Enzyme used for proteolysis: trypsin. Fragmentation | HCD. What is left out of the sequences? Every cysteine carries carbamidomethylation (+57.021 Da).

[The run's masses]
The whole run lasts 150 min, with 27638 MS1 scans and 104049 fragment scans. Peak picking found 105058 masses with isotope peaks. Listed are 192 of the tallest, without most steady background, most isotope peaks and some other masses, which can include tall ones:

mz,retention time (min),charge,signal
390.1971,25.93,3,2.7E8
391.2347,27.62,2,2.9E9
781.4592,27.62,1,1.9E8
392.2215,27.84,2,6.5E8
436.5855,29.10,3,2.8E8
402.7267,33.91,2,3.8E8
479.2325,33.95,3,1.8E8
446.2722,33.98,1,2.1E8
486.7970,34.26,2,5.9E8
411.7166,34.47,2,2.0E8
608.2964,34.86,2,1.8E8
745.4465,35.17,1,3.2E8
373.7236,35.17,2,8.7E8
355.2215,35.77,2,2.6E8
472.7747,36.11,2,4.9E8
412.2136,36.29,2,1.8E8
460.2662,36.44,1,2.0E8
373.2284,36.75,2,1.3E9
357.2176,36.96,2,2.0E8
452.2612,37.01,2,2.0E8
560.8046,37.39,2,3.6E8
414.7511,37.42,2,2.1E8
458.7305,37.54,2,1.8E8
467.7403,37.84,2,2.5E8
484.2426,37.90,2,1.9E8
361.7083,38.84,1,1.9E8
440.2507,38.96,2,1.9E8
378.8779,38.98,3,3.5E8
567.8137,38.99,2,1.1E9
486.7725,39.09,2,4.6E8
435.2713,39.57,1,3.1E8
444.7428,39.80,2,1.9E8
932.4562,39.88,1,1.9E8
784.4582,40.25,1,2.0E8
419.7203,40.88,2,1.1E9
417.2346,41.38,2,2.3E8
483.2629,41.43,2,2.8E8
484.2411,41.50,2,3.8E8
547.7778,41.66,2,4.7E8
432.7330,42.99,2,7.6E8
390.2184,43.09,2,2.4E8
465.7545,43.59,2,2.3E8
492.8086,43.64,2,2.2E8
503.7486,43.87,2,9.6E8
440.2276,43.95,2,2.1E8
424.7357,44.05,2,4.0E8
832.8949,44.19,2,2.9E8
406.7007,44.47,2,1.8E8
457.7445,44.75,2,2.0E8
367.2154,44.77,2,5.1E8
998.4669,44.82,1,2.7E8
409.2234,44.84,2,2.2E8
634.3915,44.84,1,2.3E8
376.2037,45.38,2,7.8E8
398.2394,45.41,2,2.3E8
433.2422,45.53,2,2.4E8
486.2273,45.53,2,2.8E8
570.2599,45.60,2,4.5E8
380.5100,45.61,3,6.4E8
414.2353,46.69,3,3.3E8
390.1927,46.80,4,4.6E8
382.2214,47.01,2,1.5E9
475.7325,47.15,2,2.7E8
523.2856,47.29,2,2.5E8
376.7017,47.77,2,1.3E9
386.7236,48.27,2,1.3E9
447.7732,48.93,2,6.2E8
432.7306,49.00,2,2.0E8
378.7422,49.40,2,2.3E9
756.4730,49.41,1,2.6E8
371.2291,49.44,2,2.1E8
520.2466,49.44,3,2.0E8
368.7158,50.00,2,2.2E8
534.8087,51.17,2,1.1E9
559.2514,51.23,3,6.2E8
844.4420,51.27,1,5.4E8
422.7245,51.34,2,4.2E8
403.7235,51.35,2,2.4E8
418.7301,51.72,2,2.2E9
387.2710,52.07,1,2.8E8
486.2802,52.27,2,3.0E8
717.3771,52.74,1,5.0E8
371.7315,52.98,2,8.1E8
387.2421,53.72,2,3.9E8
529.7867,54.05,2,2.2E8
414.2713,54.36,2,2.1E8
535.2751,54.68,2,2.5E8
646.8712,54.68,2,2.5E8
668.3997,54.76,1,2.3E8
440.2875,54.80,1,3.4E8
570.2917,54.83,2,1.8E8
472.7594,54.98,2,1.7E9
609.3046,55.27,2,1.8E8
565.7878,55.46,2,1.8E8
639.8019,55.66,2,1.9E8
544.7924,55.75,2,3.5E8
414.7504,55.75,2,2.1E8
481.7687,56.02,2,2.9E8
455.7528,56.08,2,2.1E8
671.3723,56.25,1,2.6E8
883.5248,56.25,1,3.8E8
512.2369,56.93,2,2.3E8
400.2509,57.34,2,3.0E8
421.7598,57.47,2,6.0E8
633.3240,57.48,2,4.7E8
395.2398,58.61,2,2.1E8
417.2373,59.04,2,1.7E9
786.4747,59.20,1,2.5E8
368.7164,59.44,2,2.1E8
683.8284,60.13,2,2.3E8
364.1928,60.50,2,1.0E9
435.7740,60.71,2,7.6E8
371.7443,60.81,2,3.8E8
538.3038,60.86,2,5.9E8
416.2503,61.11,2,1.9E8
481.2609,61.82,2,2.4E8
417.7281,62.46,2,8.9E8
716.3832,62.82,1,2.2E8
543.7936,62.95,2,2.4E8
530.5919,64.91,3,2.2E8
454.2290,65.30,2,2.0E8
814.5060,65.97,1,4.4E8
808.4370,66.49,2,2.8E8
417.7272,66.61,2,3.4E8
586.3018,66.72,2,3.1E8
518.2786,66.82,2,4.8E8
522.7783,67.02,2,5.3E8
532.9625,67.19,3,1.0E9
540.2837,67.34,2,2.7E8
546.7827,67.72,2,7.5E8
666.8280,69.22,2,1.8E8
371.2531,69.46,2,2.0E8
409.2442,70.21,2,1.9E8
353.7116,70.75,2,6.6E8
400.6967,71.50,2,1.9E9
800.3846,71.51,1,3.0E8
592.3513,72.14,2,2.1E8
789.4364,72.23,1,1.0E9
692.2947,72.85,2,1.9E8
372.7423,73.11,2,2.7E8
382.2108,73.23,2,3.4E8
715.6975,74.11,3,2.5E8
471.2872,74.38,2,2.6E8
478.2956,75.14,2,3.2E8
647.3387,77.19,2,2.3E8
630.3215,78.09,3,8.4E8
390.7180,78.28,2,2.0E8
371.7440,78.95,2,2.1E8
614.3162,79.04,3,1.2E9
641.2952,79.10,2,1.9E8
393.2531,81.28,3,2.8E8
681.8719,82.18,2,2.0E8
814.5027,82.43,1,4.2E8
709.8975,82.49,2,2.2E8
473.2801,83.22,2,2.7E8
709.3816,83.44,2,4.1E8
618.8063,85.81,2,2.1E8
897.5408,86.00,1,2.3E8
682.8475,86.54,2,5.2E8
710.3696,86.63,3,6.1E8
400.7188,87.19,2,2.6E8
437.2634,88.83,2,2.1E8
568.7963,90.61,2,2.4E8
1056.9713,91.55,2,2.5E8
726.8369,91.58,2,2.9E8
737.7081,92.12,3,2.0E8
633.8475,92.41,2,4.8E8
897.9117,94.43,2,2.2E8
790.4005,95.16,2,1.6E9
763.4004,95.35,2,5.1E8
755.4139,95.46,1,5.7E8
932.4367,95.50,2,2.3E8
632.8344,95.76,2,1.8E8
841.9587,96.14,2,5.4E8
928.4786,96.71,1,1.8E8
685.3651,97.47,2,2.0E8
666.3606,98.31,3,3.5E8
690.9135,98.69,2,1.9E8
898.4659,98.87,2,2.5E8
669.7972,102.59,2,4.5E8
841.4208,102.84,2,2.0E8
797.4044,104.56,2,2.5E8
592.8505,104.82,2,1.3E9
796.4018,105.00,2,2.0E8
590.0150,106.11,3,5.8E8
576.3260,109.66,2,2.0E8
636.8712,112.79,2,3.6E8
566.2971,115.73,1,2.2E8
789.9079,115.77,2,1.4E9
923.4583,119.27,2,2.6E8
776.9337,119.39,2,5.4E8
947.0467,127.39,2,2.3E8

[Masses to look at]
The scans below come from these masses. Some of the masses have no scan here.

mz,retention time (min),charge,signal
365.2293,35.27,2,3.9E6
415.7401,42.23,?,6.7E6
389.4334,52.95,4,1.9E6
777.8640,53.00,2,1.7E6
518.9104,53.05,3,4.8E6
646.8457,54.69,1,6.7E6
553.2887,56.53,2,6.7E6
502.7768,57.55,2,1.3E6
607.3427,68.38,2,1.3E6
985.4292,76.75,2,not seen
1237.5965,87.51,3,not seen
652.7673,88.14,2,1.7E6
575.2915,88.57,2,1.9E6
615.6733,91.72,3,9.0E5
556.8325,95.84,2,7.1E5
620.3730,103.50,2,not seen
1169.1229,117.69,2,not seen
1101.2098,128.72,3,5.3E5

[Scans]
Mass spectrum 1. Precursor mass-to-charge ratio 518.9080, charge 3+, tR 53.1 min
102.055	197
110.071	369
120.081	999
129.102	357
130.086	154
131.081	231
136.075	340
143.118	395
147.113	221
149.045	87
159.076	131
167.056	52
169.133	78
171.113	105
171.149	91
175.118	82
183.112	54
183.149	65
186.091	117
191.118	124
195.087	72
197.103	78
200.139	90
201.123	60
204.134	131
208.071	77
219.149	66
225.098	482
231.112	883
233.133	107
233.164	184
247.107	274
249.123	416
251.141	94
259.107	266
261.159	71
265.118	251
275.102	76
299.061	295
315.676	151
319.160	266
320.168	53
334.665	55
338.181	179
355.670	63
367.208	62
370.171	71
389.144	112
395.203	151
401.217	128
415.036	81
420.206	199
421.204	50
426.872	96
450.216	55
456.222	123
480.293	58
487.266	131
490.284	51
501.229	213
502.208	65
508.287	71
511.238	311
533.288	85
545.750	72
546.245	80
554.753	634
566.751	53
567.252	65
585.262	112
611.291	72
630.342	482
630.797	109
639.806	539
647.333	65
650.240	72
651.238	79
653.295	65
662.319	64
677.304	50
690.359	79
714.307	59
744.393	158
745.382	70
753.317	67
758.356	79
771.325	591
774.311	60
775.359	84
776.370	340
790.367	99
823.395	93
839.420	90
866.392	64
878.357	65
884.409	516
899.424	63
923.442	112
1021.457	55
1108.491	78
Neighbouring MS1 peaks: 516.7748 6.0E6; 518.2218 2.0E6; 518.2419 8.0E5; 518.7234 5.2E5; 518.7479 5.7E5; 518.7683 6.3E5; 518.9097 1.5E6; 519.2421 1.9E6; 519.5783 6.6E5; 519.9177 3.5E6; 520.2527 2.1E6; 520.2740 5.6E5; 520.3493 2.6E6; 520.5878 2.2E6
ID: EFGISHLGEEHGDK - 99%
What each peak is:
102.06: a1+
110.07: imm. H
120.08: imm. F
129.10: y1-H2O+
130.09: y1-NH3+
147.11: y1+
249.12: a2+
259.11: b2-H2O+
319.16: y3+
338.18: internal ISH
395.20: internal GISH
426.87: y12+++
456.22: y4+
511.24: y9++
545.75: y10-H2O++
546.25: y10-NH3++
554.75: y10++
567.25: y5-H2O+
585.26: y5+
611.29: y11++
630.80: y12-H2O++
639.81: y12++
653.30: b6-H2O+
714.31: y6+
753.32: y7-H2O+
771.33: y7+
866.39: y8-H2O+
884.41: y8+
1021.46: y9+
1108.49: y10+

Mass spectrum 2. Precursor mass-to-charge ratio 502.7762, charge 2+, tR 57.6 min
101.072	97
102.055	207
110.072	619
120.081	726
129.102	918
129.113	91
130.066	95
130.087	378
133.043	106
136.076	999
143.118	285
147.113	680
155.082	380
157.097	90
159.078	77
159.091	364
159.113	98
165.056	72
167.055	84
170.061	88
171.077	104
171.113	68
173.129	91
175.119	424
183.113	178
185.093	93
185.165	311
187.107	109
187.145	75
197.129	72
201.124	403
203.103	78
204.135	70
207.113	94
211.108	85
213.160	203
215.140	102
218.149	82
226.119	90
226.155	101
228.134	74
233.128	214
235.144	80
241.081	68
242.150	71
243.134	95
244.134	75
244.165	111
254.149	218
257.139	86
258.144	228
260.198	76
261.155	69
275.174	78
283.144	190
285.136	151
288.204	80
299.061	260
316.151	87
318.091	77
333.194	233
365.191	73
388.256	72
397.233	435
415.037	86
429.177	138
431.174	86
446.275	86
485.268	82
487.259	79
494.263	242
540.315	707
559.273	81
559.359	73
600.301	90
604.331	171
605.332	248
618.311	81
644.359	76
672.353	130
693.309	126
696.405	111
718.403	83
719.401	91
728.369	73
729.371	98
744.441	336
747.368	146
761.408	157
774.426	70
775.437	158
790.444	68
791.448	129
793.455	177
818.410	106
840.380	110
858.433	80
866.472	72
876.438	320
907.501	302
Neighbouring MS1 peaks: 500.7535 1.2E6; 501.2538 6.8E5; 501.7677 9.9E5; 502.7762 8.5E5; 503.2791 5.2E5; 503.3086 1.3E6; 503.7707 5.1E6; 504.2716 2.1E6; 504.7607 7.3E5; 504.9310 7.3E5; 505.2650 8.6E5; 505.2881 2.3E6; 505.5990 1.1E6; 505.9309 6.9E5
ID: KDSDLLWK - 99%
What each peak is:
129.10: y1-H2O+
130.09: y1-NH3+
147.11: y1+
159.09: imm. W
226.12: b2-H2O+
244.13: b2+
333.19: y2+
446.28: y3+
494.26: precursor-NH3++
559.27: b5+
559.36: y4+
644.36: a6+
672.35: b6+
761.41: y6+
858.43: b7+
876.44: y7+

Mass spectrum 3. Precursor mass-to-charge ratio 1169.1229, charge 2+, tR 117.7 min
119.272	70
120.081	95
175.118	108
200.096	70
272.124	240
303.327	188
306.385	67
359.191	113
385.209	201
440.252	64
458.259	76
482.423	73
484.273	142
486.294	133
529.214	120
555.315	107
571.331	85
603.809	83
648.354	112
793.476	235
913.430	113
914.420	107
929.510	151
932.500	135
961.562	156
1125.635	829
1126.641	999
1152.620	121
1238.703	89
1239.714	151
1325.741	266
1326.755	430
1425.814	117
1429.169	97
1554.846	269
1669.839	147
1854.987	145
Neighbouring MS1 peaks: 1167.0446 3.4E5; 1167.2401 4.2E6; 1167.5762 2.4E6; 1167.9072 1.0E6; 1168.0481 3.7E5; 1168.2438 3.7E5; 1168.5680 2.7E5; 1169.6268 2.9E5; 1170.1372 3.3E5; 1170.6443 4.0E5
ID: GDVIVADDQVSLPVQNALQLSR - 90%
What each peak is:
175.12: y1+
272.12: b3+
385.21: b4+
484.27: b5+
555.32: b6+
913.43: b9+
929.51: y8+
1125.64: y10+
1126.64: y10+ 13C
1238.70: y11+
1325.74: y12+
1326.76: y12+ 13C

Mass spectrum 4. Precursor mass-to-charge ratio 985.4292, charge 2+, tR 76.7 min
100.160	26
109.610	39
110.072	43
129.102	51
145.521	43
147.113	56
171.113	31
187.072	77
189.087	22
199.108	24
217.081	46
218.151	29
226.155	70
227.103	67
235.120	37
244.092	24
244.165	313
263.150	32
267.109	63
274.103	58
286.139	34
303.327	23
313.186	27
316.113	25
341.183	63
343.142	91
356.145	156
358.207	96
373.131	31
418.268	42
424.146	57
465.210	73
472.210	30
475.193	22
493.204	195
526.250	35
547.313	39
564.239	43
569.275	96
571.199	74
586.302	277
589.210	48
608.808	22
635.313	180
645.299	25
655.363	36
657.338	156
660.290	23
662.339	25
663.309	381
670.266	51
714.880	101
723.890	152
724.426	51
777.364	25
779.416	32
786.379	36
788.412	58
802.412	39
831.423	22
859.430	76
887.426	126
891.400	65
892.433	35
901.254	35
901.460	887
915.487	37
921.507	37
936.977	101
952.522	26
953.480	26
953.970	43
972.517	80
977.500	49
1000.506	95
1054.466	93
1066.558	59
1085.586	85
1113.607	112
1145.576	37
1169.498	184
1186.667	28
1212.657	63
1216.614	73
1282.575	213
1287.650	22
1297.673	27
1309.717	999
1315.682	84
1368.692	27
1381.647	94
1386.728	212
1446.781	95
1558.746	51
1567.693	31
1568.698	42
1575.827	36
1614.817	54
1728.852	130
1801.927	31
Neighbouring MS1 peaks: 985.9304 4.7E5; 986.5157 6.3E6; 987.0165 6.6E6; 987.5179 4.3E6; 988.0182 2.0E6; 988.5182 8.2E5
ID: SEGEGEVIDYNDDESLAK - 90%
What each peak is:
129.10: y1-H2O+
147.11: y1+
189.09: a2+
217.08: b2+
218.15: y2+
274.10: b3+
418.27: y4+
547.31: y5+
571.20: b6-H2O+
589.21: b6+
645.30: y6-NH3+
662.34: y6+
670.27: b7-H2O+
777.36: y7+
891.40: y8+
1054.47: y9+
1169.50: y10+
1282.58: y11+
1381.65: y12+
1567.69: y14+
1568.70: y14+ 13C

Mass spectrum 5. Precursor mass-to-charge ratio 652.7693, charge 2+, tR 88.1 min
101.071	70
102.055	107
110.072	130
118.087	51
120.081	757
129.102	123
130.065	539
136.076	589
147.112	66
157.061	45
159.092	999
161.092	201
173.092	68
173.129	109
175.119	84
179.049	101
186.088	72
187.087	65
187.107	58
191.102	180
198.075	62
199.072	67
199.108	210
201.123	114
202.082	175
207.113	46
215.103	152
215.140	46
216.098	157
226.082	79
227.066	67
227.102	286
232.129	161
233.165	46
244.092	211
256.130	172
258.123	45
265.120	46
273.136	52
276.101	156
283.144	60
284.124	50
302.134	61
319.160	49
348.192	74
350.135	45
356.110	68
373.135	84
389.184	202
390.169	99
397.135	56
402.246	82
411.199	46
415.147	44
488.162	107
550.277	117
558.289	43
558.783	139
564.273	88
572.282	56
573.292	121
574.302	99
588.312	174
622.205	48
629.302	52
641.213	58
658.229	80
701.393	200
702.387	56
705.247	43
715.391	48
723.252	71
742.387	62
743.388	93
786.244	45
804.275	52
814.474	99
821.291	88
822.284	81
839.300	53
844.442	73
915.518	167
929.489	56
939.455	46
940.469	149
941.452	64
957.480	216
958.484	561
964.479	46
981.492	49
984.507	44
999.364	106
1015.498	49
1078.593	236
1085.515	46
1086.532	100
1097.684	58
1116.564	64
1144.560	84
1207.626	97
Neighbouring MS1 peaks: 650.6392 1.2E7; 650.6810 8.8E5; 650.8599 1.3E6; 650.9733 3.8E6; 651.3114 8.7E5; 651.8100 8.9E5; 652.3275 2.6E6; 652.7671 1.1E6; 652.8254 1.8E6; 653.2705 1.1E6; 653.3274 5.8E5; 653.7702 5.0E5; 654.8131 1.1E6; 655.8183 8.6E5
ID: NEEDSTYFSNV - 99%
What each peak is:
102.06: imm. E
118.09: y1+
120.08: imm. F
136.08: imm. Y
215.10: y2-NH3+
216.10: a2+
226.08: b2-H2O+
227.07: b2-NH3+
232.13: y2+
244.09: b2+
302.13: y3-NH3+
319.16: y3+
356.11: b3-NH3+
373.14: b3+
488.16: b4+
658.23: b6-H2O+
821.29: b7-H2O+
822.28: b7-NH3+
839.30: b7+

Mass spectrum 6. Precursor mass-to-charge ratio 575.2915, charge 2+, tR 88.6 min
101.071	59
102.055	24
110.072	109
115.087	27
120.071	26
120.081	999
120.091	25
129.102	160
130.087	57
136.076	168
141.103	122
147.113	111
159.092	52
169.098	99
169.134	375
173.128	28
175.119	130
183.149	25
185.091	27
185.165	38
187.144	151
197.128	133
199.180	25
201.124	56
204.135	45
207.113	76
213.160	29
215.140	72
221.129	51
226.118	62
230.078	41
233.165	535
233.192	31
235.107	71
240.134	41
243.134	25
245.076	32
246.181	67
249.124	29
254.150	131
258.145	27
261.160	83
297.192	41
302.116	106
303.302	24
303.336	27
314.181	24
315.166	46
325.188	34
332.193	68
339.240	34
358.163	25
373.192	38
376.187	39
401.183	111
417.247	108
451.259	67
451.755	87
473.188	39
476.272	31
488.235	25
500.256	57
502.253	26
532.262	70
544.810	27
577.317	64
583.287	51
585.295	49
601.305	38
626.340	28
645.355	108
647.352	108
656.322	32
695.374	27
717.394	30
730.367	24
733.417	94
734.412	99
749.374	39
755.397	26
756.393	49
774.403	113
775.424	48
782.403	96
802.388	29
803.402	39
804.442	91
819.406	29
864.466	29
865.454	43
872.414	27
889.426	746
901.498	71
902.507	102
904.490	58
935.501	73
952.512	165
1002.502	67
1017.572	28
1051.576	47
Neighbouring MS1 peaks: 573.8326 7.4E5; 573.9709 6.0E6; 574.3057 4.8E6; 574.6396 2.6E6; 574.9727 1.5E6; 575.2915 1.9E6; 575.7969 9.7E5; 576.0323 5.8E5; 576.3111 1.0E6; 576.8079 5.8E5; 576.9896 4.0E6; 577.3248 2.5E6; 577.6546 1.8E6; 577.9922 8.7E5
ID: FIDELDIER - 99%
What each peak is:
102.06: imm. E
120.08: imm. F
175.12: y1+
233.17: a2+
261.16: b2+
314.18: y5-H2O++
358.16: internal IDE
376.19: b3+
417.25: y3+
473.19: internal DELD
645.36: y5+
756.39: y6-H2O+
774.40: y6+
872.41: y7-NH3+
889.43: y7+
1002.50: y8+

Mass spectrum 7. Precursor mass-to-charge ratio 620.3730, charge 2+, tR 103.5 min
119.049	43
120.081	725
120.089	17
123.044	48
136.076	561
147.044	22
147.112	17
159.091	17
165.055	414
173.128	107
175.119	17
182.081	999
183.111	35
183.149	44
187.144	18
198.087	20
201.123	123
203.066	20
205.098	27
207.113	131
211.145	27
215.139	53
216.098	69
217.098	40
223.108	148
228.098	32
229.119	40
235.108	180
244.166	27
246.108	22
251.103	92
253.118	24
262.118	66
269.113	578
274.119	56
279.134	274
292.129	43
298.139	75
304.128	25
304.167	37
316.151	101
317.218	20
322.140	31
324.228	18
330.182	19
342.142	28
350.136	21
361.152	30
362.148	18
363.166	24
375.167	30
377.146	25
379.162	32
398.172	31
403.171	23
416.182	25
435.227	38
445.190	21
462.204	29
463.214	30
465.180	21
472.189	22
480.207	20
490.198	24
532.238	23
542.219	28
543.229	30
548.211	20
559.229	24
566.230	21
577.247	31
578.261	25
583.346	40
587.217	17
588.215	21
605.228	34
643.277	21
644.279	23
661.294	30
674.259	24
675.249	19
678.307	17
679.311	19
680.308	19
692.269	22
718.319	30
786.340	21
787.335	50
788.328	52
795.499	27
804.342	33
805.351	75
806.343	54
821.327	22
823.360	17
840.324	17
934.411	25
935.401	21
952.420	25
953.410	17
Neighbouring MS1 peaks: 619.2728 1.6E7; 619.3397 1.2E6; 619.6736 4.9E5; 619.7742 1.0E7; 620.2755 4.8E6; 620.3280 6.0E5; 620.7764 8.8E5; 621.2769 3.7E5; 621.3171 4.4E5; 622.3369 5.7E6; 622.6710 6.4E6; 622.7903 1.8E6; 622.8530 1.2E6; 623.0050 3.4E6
ID: AYPILVPEIPK - 95%
What each peak is:
136.08: imm. Y
147.11: y1+
207.11: a2+
217.10: b2-H2O+
235.11: b2+
244.17: y2+
304.17: a3+
583.35: y5+
795.50: y7+

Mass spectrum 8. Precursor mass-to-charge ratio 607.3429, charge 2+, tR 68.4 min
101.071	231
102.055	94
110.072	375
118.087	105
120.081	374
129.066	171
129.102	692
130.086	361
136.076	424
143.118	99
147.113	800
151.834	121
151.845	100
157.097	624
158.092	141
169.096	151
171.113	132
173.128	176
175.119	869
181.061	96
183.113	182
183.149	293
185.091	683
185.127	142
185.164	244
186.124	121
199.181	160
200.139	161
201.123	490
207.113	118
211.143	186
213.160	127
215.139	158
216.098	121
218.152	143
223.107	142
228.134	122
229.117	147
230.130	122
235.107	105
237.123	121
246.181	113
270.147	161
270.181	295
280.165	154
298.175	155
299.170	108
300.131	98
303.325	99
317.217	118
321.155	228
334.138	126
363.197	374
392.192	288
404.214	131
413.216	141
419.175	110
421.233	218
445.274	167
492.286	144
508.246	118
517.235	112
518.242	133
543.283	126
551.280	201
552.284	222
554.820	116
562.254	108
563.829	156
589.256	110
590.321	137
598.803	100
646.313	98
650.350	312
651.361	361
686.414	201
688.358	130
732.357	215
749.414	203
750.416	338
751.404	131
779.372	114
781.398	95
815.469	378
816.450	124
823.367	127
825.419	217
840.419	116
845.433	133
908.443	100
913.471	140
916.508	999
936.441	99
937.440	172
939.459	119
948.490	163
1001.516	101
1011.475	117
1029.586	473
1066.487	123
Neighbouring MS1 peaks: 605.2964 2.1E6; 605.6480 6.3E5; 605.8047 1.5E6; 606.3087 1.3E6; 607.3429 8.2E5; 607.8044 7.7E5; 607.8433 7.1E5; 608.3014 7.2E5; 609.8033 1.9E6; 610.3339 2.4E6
ID: SPLTEQIQAVK - 99%
What each peak is:
101.07: imm. Q
102.06: imm. E
129.10: y1-H2O+
130.09: y1-NH3+
147.11: y1+
157.10: a2+
185.09: b2+
246.18: y2+
270.18: a3+
280.17: b3-H2O+
298.18: b3+
299.17: internal QAV
317.22: y3+
445.27: y4+
554.82: y10-H2O++
563.83: y10++
686.41: y6+
751.40: b7-H2O+
815.47: y7+
916.51: y8+
1029.59: y9+

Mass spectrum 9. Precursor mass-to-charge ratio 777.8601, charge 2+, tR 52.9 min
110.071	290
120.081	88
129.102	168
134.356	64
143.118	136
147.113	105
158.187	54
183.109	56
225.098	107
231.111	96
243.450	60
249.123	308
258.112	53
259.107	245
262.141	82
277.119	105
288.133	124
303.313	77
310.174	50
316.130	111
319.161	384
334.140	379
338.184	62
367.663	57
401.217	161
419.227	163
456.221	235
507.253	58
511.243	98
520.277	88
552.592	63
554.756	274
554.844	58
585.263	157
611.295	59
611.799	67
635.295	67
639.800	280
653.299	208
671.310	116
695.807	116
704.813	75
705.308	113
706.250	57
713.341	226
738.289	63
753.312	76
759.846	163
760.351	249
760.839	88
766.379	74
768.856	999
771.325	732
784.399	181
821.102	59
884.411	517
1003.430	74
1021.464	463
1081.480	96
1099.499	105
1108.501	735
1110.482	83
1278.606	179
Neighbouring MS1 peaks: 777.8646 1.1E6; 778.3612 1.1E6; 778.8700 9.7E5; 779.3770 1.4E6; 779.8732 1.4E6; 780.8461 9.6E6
Same neutral mass as scan 1, at another charge and at about the same time. Recurring here: scan 1's y7+, y8+, y9+, y9++, y10+, y10++, y11++ and y12++.
ID: EFGISHLGEEHGDK - 99%
What each peak is:
110.07: imm. H
120.08: imm. F
129.10: y1-H2O+
147.11: y1+
225.10: internal SH
249.12: a2+
259.11: b2-H2O+
262.14: y2+
277.12: b2+
316.13: b3-H2O+
319.16: y3+
334.14: b3+
338.18: internal ISH
456.22: y4+
511.24: y9++
554.76: y10++
585.26: y5+
611.30: y11++
611.80: y11++ 13C
639.80: y12++
653.30: b6-H2O+
671.31: b6+
695.81: b13-H2O++
704.81: b13++
713.34: y13++
753.31: y7-H2O+
766.38: b7-H2O+
768.86: precursor-H2O++
771.33: y7+
784.40: b7+
884.41: y8+
1021.46: y9+
1081.48: b10-H2O+
1099.50: b10+
1108.50: y10+
1278.61: y12+

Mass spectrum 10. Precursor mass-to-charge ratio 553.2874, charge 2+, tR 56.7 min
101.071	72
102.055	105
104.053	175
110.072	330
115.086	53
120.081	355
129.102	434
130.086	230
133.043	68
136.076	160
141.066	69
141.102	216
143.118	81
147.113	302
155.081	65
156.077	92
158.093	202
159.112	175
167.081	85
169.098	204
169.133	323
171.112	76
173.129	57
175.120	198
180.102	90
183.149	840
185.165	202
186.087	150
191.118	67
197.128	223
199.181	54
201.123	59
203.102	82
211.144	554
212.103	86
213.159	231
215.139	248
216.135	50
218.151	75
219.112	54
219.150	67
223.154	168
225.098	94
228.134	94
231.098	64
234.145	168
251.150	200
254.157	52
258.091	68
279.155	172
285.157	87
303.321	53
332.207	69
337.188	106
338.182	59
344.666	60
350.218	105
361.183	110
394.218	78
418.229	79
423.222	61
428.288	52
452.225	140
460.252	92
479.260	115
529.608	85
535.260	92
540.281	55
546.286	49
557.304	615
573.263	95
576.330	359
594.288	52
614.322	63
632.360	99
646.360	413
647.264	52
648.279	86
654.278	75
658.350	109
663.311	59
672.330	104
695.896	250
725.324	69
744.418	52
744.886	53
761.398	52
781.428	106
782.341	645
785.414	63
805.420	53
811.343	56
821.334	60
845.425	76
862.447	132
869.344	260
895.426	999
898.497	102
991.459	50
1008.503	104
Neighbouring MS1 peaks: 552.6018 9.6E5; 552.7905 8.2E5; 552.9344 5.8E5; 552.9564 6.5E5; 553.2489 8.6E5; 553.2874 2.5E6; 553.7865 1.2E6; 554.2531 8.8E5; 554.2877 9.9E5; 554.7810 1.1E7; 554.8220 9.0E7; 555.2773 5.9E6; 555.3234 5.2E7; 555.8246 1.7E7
ID: PIIGASDNYR - 99%
What each peak is:
136.08: imm. Y
158.09: y1-NH3+
175.12: y1+
183.15: a2+
211.14: b2+
338.18: y2+
452.23: y3+
654.28: y5+
725.32: y6+
782.34: y7+
895.43: y8+
1008.50: y9+

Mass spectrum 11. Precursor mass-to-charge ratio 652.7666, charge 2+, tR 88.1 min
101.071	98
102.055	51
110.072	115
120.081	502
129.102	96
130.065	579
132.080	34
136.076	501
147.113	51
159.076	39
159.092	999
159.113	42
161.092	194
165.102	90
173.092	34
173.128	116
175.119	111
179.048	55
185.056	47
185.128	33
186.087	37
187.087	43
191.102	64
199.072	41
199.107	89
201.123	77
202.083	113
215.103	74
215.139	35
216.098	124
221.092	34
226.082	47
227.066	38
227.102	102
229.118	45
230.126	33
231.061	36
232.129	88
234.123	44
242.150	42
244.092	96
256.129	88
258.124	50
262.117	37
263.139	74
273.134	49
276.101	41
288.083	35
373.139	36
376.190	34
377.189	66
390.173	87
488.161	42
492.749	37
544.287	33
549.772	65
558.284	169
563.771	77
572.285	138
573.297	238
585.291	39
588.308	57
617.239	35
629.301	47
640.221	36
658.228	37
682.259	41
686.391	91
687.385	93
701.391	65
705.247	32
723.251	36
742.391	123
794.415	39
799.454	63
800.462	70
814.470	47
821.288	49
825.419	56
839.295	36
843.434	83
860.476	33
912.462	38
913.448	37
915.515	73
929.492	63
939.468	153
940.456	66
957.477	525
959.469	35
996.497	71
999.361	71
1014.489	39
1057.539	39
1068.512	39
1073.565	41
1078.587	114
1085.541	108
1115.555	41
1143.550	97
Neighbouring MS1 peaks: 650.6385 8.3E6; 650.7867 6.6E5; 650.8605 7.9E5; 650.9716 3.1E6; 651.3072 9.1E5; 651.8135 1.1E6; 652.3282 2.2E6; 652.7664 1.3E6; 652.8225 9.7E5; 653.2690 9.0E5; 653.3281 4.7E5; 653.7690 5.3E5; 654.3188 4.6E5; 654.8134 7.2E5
Same precursor as scan 5 and at about the same time. Shared peaks include scan 5's b2+, b3+, b4+, b7+ and y2+.
ID: NEEDSTYFSNV - 99%
What each peak is:
102.06: imm. E
120.08: imm. F
136.08: imm. Y
215.10: y2-NH3+
216.10: a2+
226.08: b2-H2O+
227.07: b2-NH3+
232.13: y2+
244.09: b2+
373.14: b3+
488.16: b4+
629.30: y5+
658.23: b6-H2O+
821.29: b7-H2O+
839.30: b7+

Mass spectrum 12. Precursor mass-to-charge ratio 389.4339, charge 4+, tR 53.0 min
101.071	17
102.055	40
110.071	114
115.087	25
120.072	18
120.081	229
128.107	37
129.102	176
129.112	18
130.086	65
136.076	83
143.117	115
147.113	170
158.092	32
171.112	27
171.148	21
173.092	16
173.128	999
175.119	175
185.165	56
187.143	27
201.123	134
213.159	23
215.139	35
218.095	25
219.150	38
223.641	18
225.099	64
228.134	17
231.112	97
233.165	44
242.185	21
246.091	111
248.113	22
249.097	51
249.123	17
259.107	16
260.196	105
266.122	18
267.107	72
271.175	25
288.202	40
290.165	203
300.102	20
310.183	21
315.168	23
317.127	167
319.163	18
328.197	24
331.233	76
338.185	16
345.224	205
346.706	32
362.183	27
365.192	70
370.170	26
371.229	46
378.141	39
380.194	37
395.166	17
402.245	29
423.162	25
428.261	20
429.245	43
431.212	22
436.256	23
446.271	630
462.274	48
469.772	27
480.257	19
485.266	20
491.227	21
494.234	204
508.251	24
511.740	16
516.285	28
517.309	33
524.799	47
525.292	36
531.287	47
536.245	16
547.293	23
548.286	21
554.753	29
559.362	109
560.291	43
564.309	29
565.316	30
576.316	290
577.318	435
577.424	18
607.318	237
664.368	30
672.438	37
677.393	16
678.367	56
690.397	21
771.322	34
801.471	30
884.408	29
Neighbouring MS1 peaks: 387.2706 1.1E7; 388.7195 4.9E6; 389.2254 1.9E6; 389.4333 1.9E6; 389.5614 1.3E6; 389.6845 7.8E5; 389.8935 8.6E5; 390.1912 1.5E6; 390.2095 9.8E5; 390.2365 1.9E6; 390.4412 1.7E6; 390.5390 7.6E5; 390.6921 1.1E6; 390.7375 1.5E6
The same neutral mass as scan 9, in a different charge state and at about the same time. Shared peaks include that scan's y1+, y3+, y7+, y8+ and y10++.
ID: EFGISHLGEEHGDK - 90%
What each peak is:
102.06: a1+
110.07: imm. H
120.08: imm. F
129.10: y1-H2O+
130.09: y1-NH3+
147.11: y1+
249.12: a2+
259.11: b2-H2O+
319.16: y3+
370.17: y10+++
554.75: y10++
771.32: y7+
884.41: y8+
Likely also present: VQHEIITGLR (3+), giving y1+ 175.12, b2+ 228.13, y2+ 288.20, y3+ 345.22, b3+ 365.19, y4+ 446.27, b4+ 494.23, b5+ 607.32, y6+ 672.44

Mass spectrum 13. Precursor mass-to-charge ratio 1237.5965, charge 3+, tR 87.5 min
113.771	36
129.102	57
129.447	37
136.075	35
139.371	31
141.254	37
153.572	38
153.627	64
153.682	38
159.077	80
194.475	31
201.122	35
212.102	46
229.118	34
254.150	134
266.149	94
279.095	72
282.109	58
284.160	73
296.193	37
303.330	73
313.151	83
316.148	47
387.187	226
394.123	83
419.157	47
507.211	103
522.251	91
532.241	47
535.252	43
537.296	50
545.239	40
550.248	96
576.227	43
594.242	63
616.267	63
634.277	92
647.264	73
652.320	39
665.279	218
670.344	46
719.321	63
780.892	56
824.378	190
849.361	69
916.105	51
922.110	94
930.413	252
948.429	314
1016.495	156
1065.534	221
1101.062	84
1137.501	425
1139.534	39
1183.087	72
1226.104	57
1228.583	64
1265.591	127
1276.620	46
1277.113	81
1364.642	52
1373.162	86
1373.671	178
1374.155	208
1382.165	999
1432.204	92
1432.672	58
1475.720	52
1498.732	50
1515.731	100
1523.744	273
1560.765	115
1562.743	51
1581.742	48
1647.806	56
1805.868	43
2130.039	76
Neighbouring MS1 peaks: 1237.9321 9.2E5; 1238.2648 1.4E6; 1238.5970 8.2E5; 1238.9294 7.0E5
ID: ASLDYDPSVPNTSYAPVQSASPVVKPTDNTSSSSNK - 99%
What each peak is:
129.10: y1-H2O+
136.08: imm. Y
159.08: b2+
201.12: internal SL
212.10: internal PN
229.12: internal LD
254.15: b3-H2O+
266.15: internal PSV-H2O
279.10: internal DY
284.16: internal PSV
313.15: internal PNT
316.15: internal SLD
387.19: b4+
394.12: internal DYD
522.25: y5+
532.24: b5-H2O+
550.25: b5+
634.28: internal PNTSYA
647.26: b6-H2O+
665.28: b6+
780.89: y15++
824.38: y8+
849.36: b8+
930.41: b9-H2O+
948.43: b9+
1065.53: y21++
1101.06: y22++
1137.50: y11+
1226.10: y24++
1265.59: y12+
1276.62: y25++
1277.11: y25++ 13C
1364.64: y13+
1373.16: y27-H2O++
1373.67: y27-NH3++
1382.17: y27++
1523.74: y30++
1560.77: y15+
1647.81: y16+
1805.87: y18+
2130.04: y21+

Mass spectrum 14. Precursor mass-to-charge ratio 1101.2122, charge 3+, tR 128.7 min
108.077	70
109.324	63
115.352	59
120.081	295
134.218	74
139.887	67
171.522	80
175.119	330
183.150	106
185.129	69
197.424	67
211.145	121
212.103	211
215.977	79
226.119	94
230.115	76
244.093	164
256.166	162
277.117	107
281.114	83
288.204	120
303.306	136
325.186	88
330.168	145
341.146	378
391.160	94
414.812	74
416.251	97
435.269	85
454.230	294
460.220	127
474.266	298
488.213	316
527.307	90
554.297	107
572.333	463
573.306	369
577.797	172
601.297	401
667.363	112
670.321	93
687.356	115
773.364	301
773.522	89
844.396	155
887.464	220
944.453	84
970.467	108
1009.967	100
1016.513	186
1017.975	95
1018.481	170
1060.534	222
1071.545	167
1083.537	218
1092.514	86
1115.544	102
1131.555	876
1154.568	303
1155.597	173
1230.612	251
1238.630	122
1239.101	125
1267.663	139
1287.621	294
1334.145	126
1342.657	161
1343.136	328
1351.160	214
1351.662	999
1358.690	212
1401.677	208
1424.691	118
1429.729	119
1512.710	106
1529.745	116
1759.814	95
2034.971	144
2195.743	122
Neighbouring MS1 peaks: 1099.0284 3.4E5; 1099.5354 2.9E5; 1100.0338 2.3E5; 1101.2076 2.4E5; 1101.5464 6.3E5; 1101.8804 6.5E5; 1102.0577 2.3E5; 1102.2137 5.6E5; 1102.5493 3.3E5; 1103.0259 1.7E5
ID: LPNEFPQGSIAIFETQQNGVDESLDHFIR - 99%
What each peak is:
120.08: imm. F
175.12: y1+
183.15: a2+
185.13: internal IA
211.15: b2+
212.10: internal PN
226.12: internal PQ
230.12: internal TQ
244.09: internal NE
277.12: internal EF
288.20: y2+
325.19: b3+
330.17: internal ESL
341.15: internal PNE
391.16: internal NEF
435.27: y3+
454.23: b4+
488.21: internal PNEF
554.30: internal PQGSIA
572.33: y4+
573.31: a5+
601.30: b5+
670.32: y5-NH3+
687.36: y5+
887.46: y7+
944.45: y16++
970.47: b9+
1016.51: y8+
1017.98: y17++
1018.48: y17++ 13C
1083.54: b10+
1131.56: y9+
1154.57: b11+
1230.61: y10+
1238.63: y22++
1267.66: b12+
1287.62: y11+
1342.66: y24-NH3++
1351.16: y24++
1401.68: y12+
1424.69: y25++
1512.71: y13-NH3+
1529.75: y13+
2034.97: y17+

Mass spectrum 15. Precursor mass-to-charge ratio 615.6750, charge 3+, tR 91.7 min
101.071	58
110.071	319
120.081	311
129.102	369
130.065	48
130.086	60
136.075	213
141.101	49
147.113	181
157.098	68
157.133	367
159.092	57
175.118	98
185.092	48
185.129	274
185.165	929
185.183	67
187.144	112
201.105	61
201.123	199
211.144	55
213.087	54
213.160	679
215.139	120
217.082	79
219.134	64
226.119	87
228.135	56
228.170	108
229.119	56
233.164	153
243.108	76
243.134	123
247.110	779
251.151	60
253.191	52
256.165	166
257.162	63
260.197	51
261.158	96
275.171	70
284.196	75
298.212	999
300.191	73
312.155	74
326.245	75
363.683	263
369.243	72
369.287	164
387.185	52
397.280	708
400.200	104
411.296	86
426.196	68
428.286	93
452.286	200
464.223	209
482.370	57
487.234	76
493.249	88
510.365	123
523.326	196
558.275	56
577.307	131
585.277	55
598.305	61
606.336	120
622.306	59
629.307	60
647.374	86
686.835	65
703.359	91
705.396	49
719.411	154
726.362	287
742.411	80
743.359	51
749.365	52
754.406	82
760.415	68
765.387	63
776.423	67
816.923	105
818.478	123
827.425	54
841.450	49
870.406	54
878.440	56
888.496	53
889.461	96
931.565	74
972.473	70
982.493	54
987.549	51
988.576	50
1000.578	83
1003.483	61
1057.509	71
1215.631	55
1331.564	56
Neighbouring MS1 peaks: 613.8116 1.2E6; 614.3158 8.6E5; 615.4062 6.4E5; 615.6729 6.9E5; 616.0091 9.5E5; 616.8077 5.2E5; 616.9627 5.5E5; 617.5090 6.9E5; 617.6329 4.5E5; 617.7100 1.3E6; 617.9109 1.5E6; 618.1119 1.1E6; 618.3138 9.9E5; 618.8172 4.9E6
ID: no confident match

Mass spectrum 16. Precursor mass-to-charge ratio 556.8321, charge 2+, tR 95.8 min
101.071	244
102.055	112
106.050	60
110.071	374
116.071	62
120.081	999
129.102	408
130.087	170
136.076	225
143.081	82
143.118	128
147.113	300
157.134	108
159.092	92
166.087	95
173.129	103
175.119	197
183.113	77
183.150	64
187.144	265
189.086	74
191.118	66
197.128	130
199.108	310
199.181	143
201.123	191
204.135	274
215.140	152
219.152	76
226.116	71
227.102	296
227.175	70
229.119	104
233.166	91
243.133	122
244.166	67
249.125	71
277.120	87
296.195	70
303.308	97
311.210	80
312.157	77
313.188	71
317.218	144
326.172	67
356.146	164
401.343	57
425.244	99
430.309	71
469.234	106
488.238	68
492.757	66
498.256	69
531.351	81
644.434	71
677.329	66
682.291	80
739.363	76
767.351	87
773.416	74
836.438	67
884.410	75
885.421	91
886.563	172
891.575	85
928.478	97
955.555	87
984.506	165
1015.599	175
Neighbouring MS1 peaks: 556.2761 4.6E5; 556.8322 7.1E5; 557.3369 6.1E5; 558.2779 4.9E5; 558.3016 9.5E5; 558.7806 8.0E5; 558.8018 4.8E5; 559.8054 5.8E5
ID: PEELITLIGK - 99%
What each peak is:
102.06: imm. E
129.10: y1-H2O+
130.09: y1-NH3+
147.11: y1+
199.11: a2+
204.14: y2+
227.10: b2+
317.22: y3+
356.15: b3+
430.31: y4+
469.23: b4+
531.35: y5+
644.43: y6+
886.56: y8+
1015.60: y9+

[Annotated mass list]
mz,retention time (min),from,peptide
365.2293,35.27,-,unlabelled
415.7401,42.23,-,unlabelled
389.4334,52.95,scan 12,EFGISHLGEEHGDK
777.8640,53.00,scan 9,EFGISHLGEEHGDK
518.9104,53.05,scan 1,EFGISHLGEEHGDK
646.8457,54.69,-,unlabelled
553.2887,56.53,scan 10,PIIGASDNYR
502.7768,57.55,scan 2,KDSDLLWK
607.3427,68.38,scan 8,SPLTEQIQAVK
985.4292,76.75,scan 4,SEGEGEVIDYNDDESLAK
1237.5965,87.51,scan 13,ASLDYDPSVPNTSYAPVQSASPVVKPTDNTSSSSNK
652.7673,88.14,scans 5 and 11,NEEDSTYFSNV
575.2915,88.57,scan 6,FIDELDIER
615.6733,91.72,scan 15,unlabelled
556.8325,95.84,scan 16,PEELITLIGK
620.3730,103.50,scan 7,AYPILVPEIPK
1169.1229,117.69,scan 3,GDVIVADDQVSLPVQNALQLSR
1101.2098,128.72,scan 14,LPNEFPQGSIAIFETQQNGVDESLDHFIR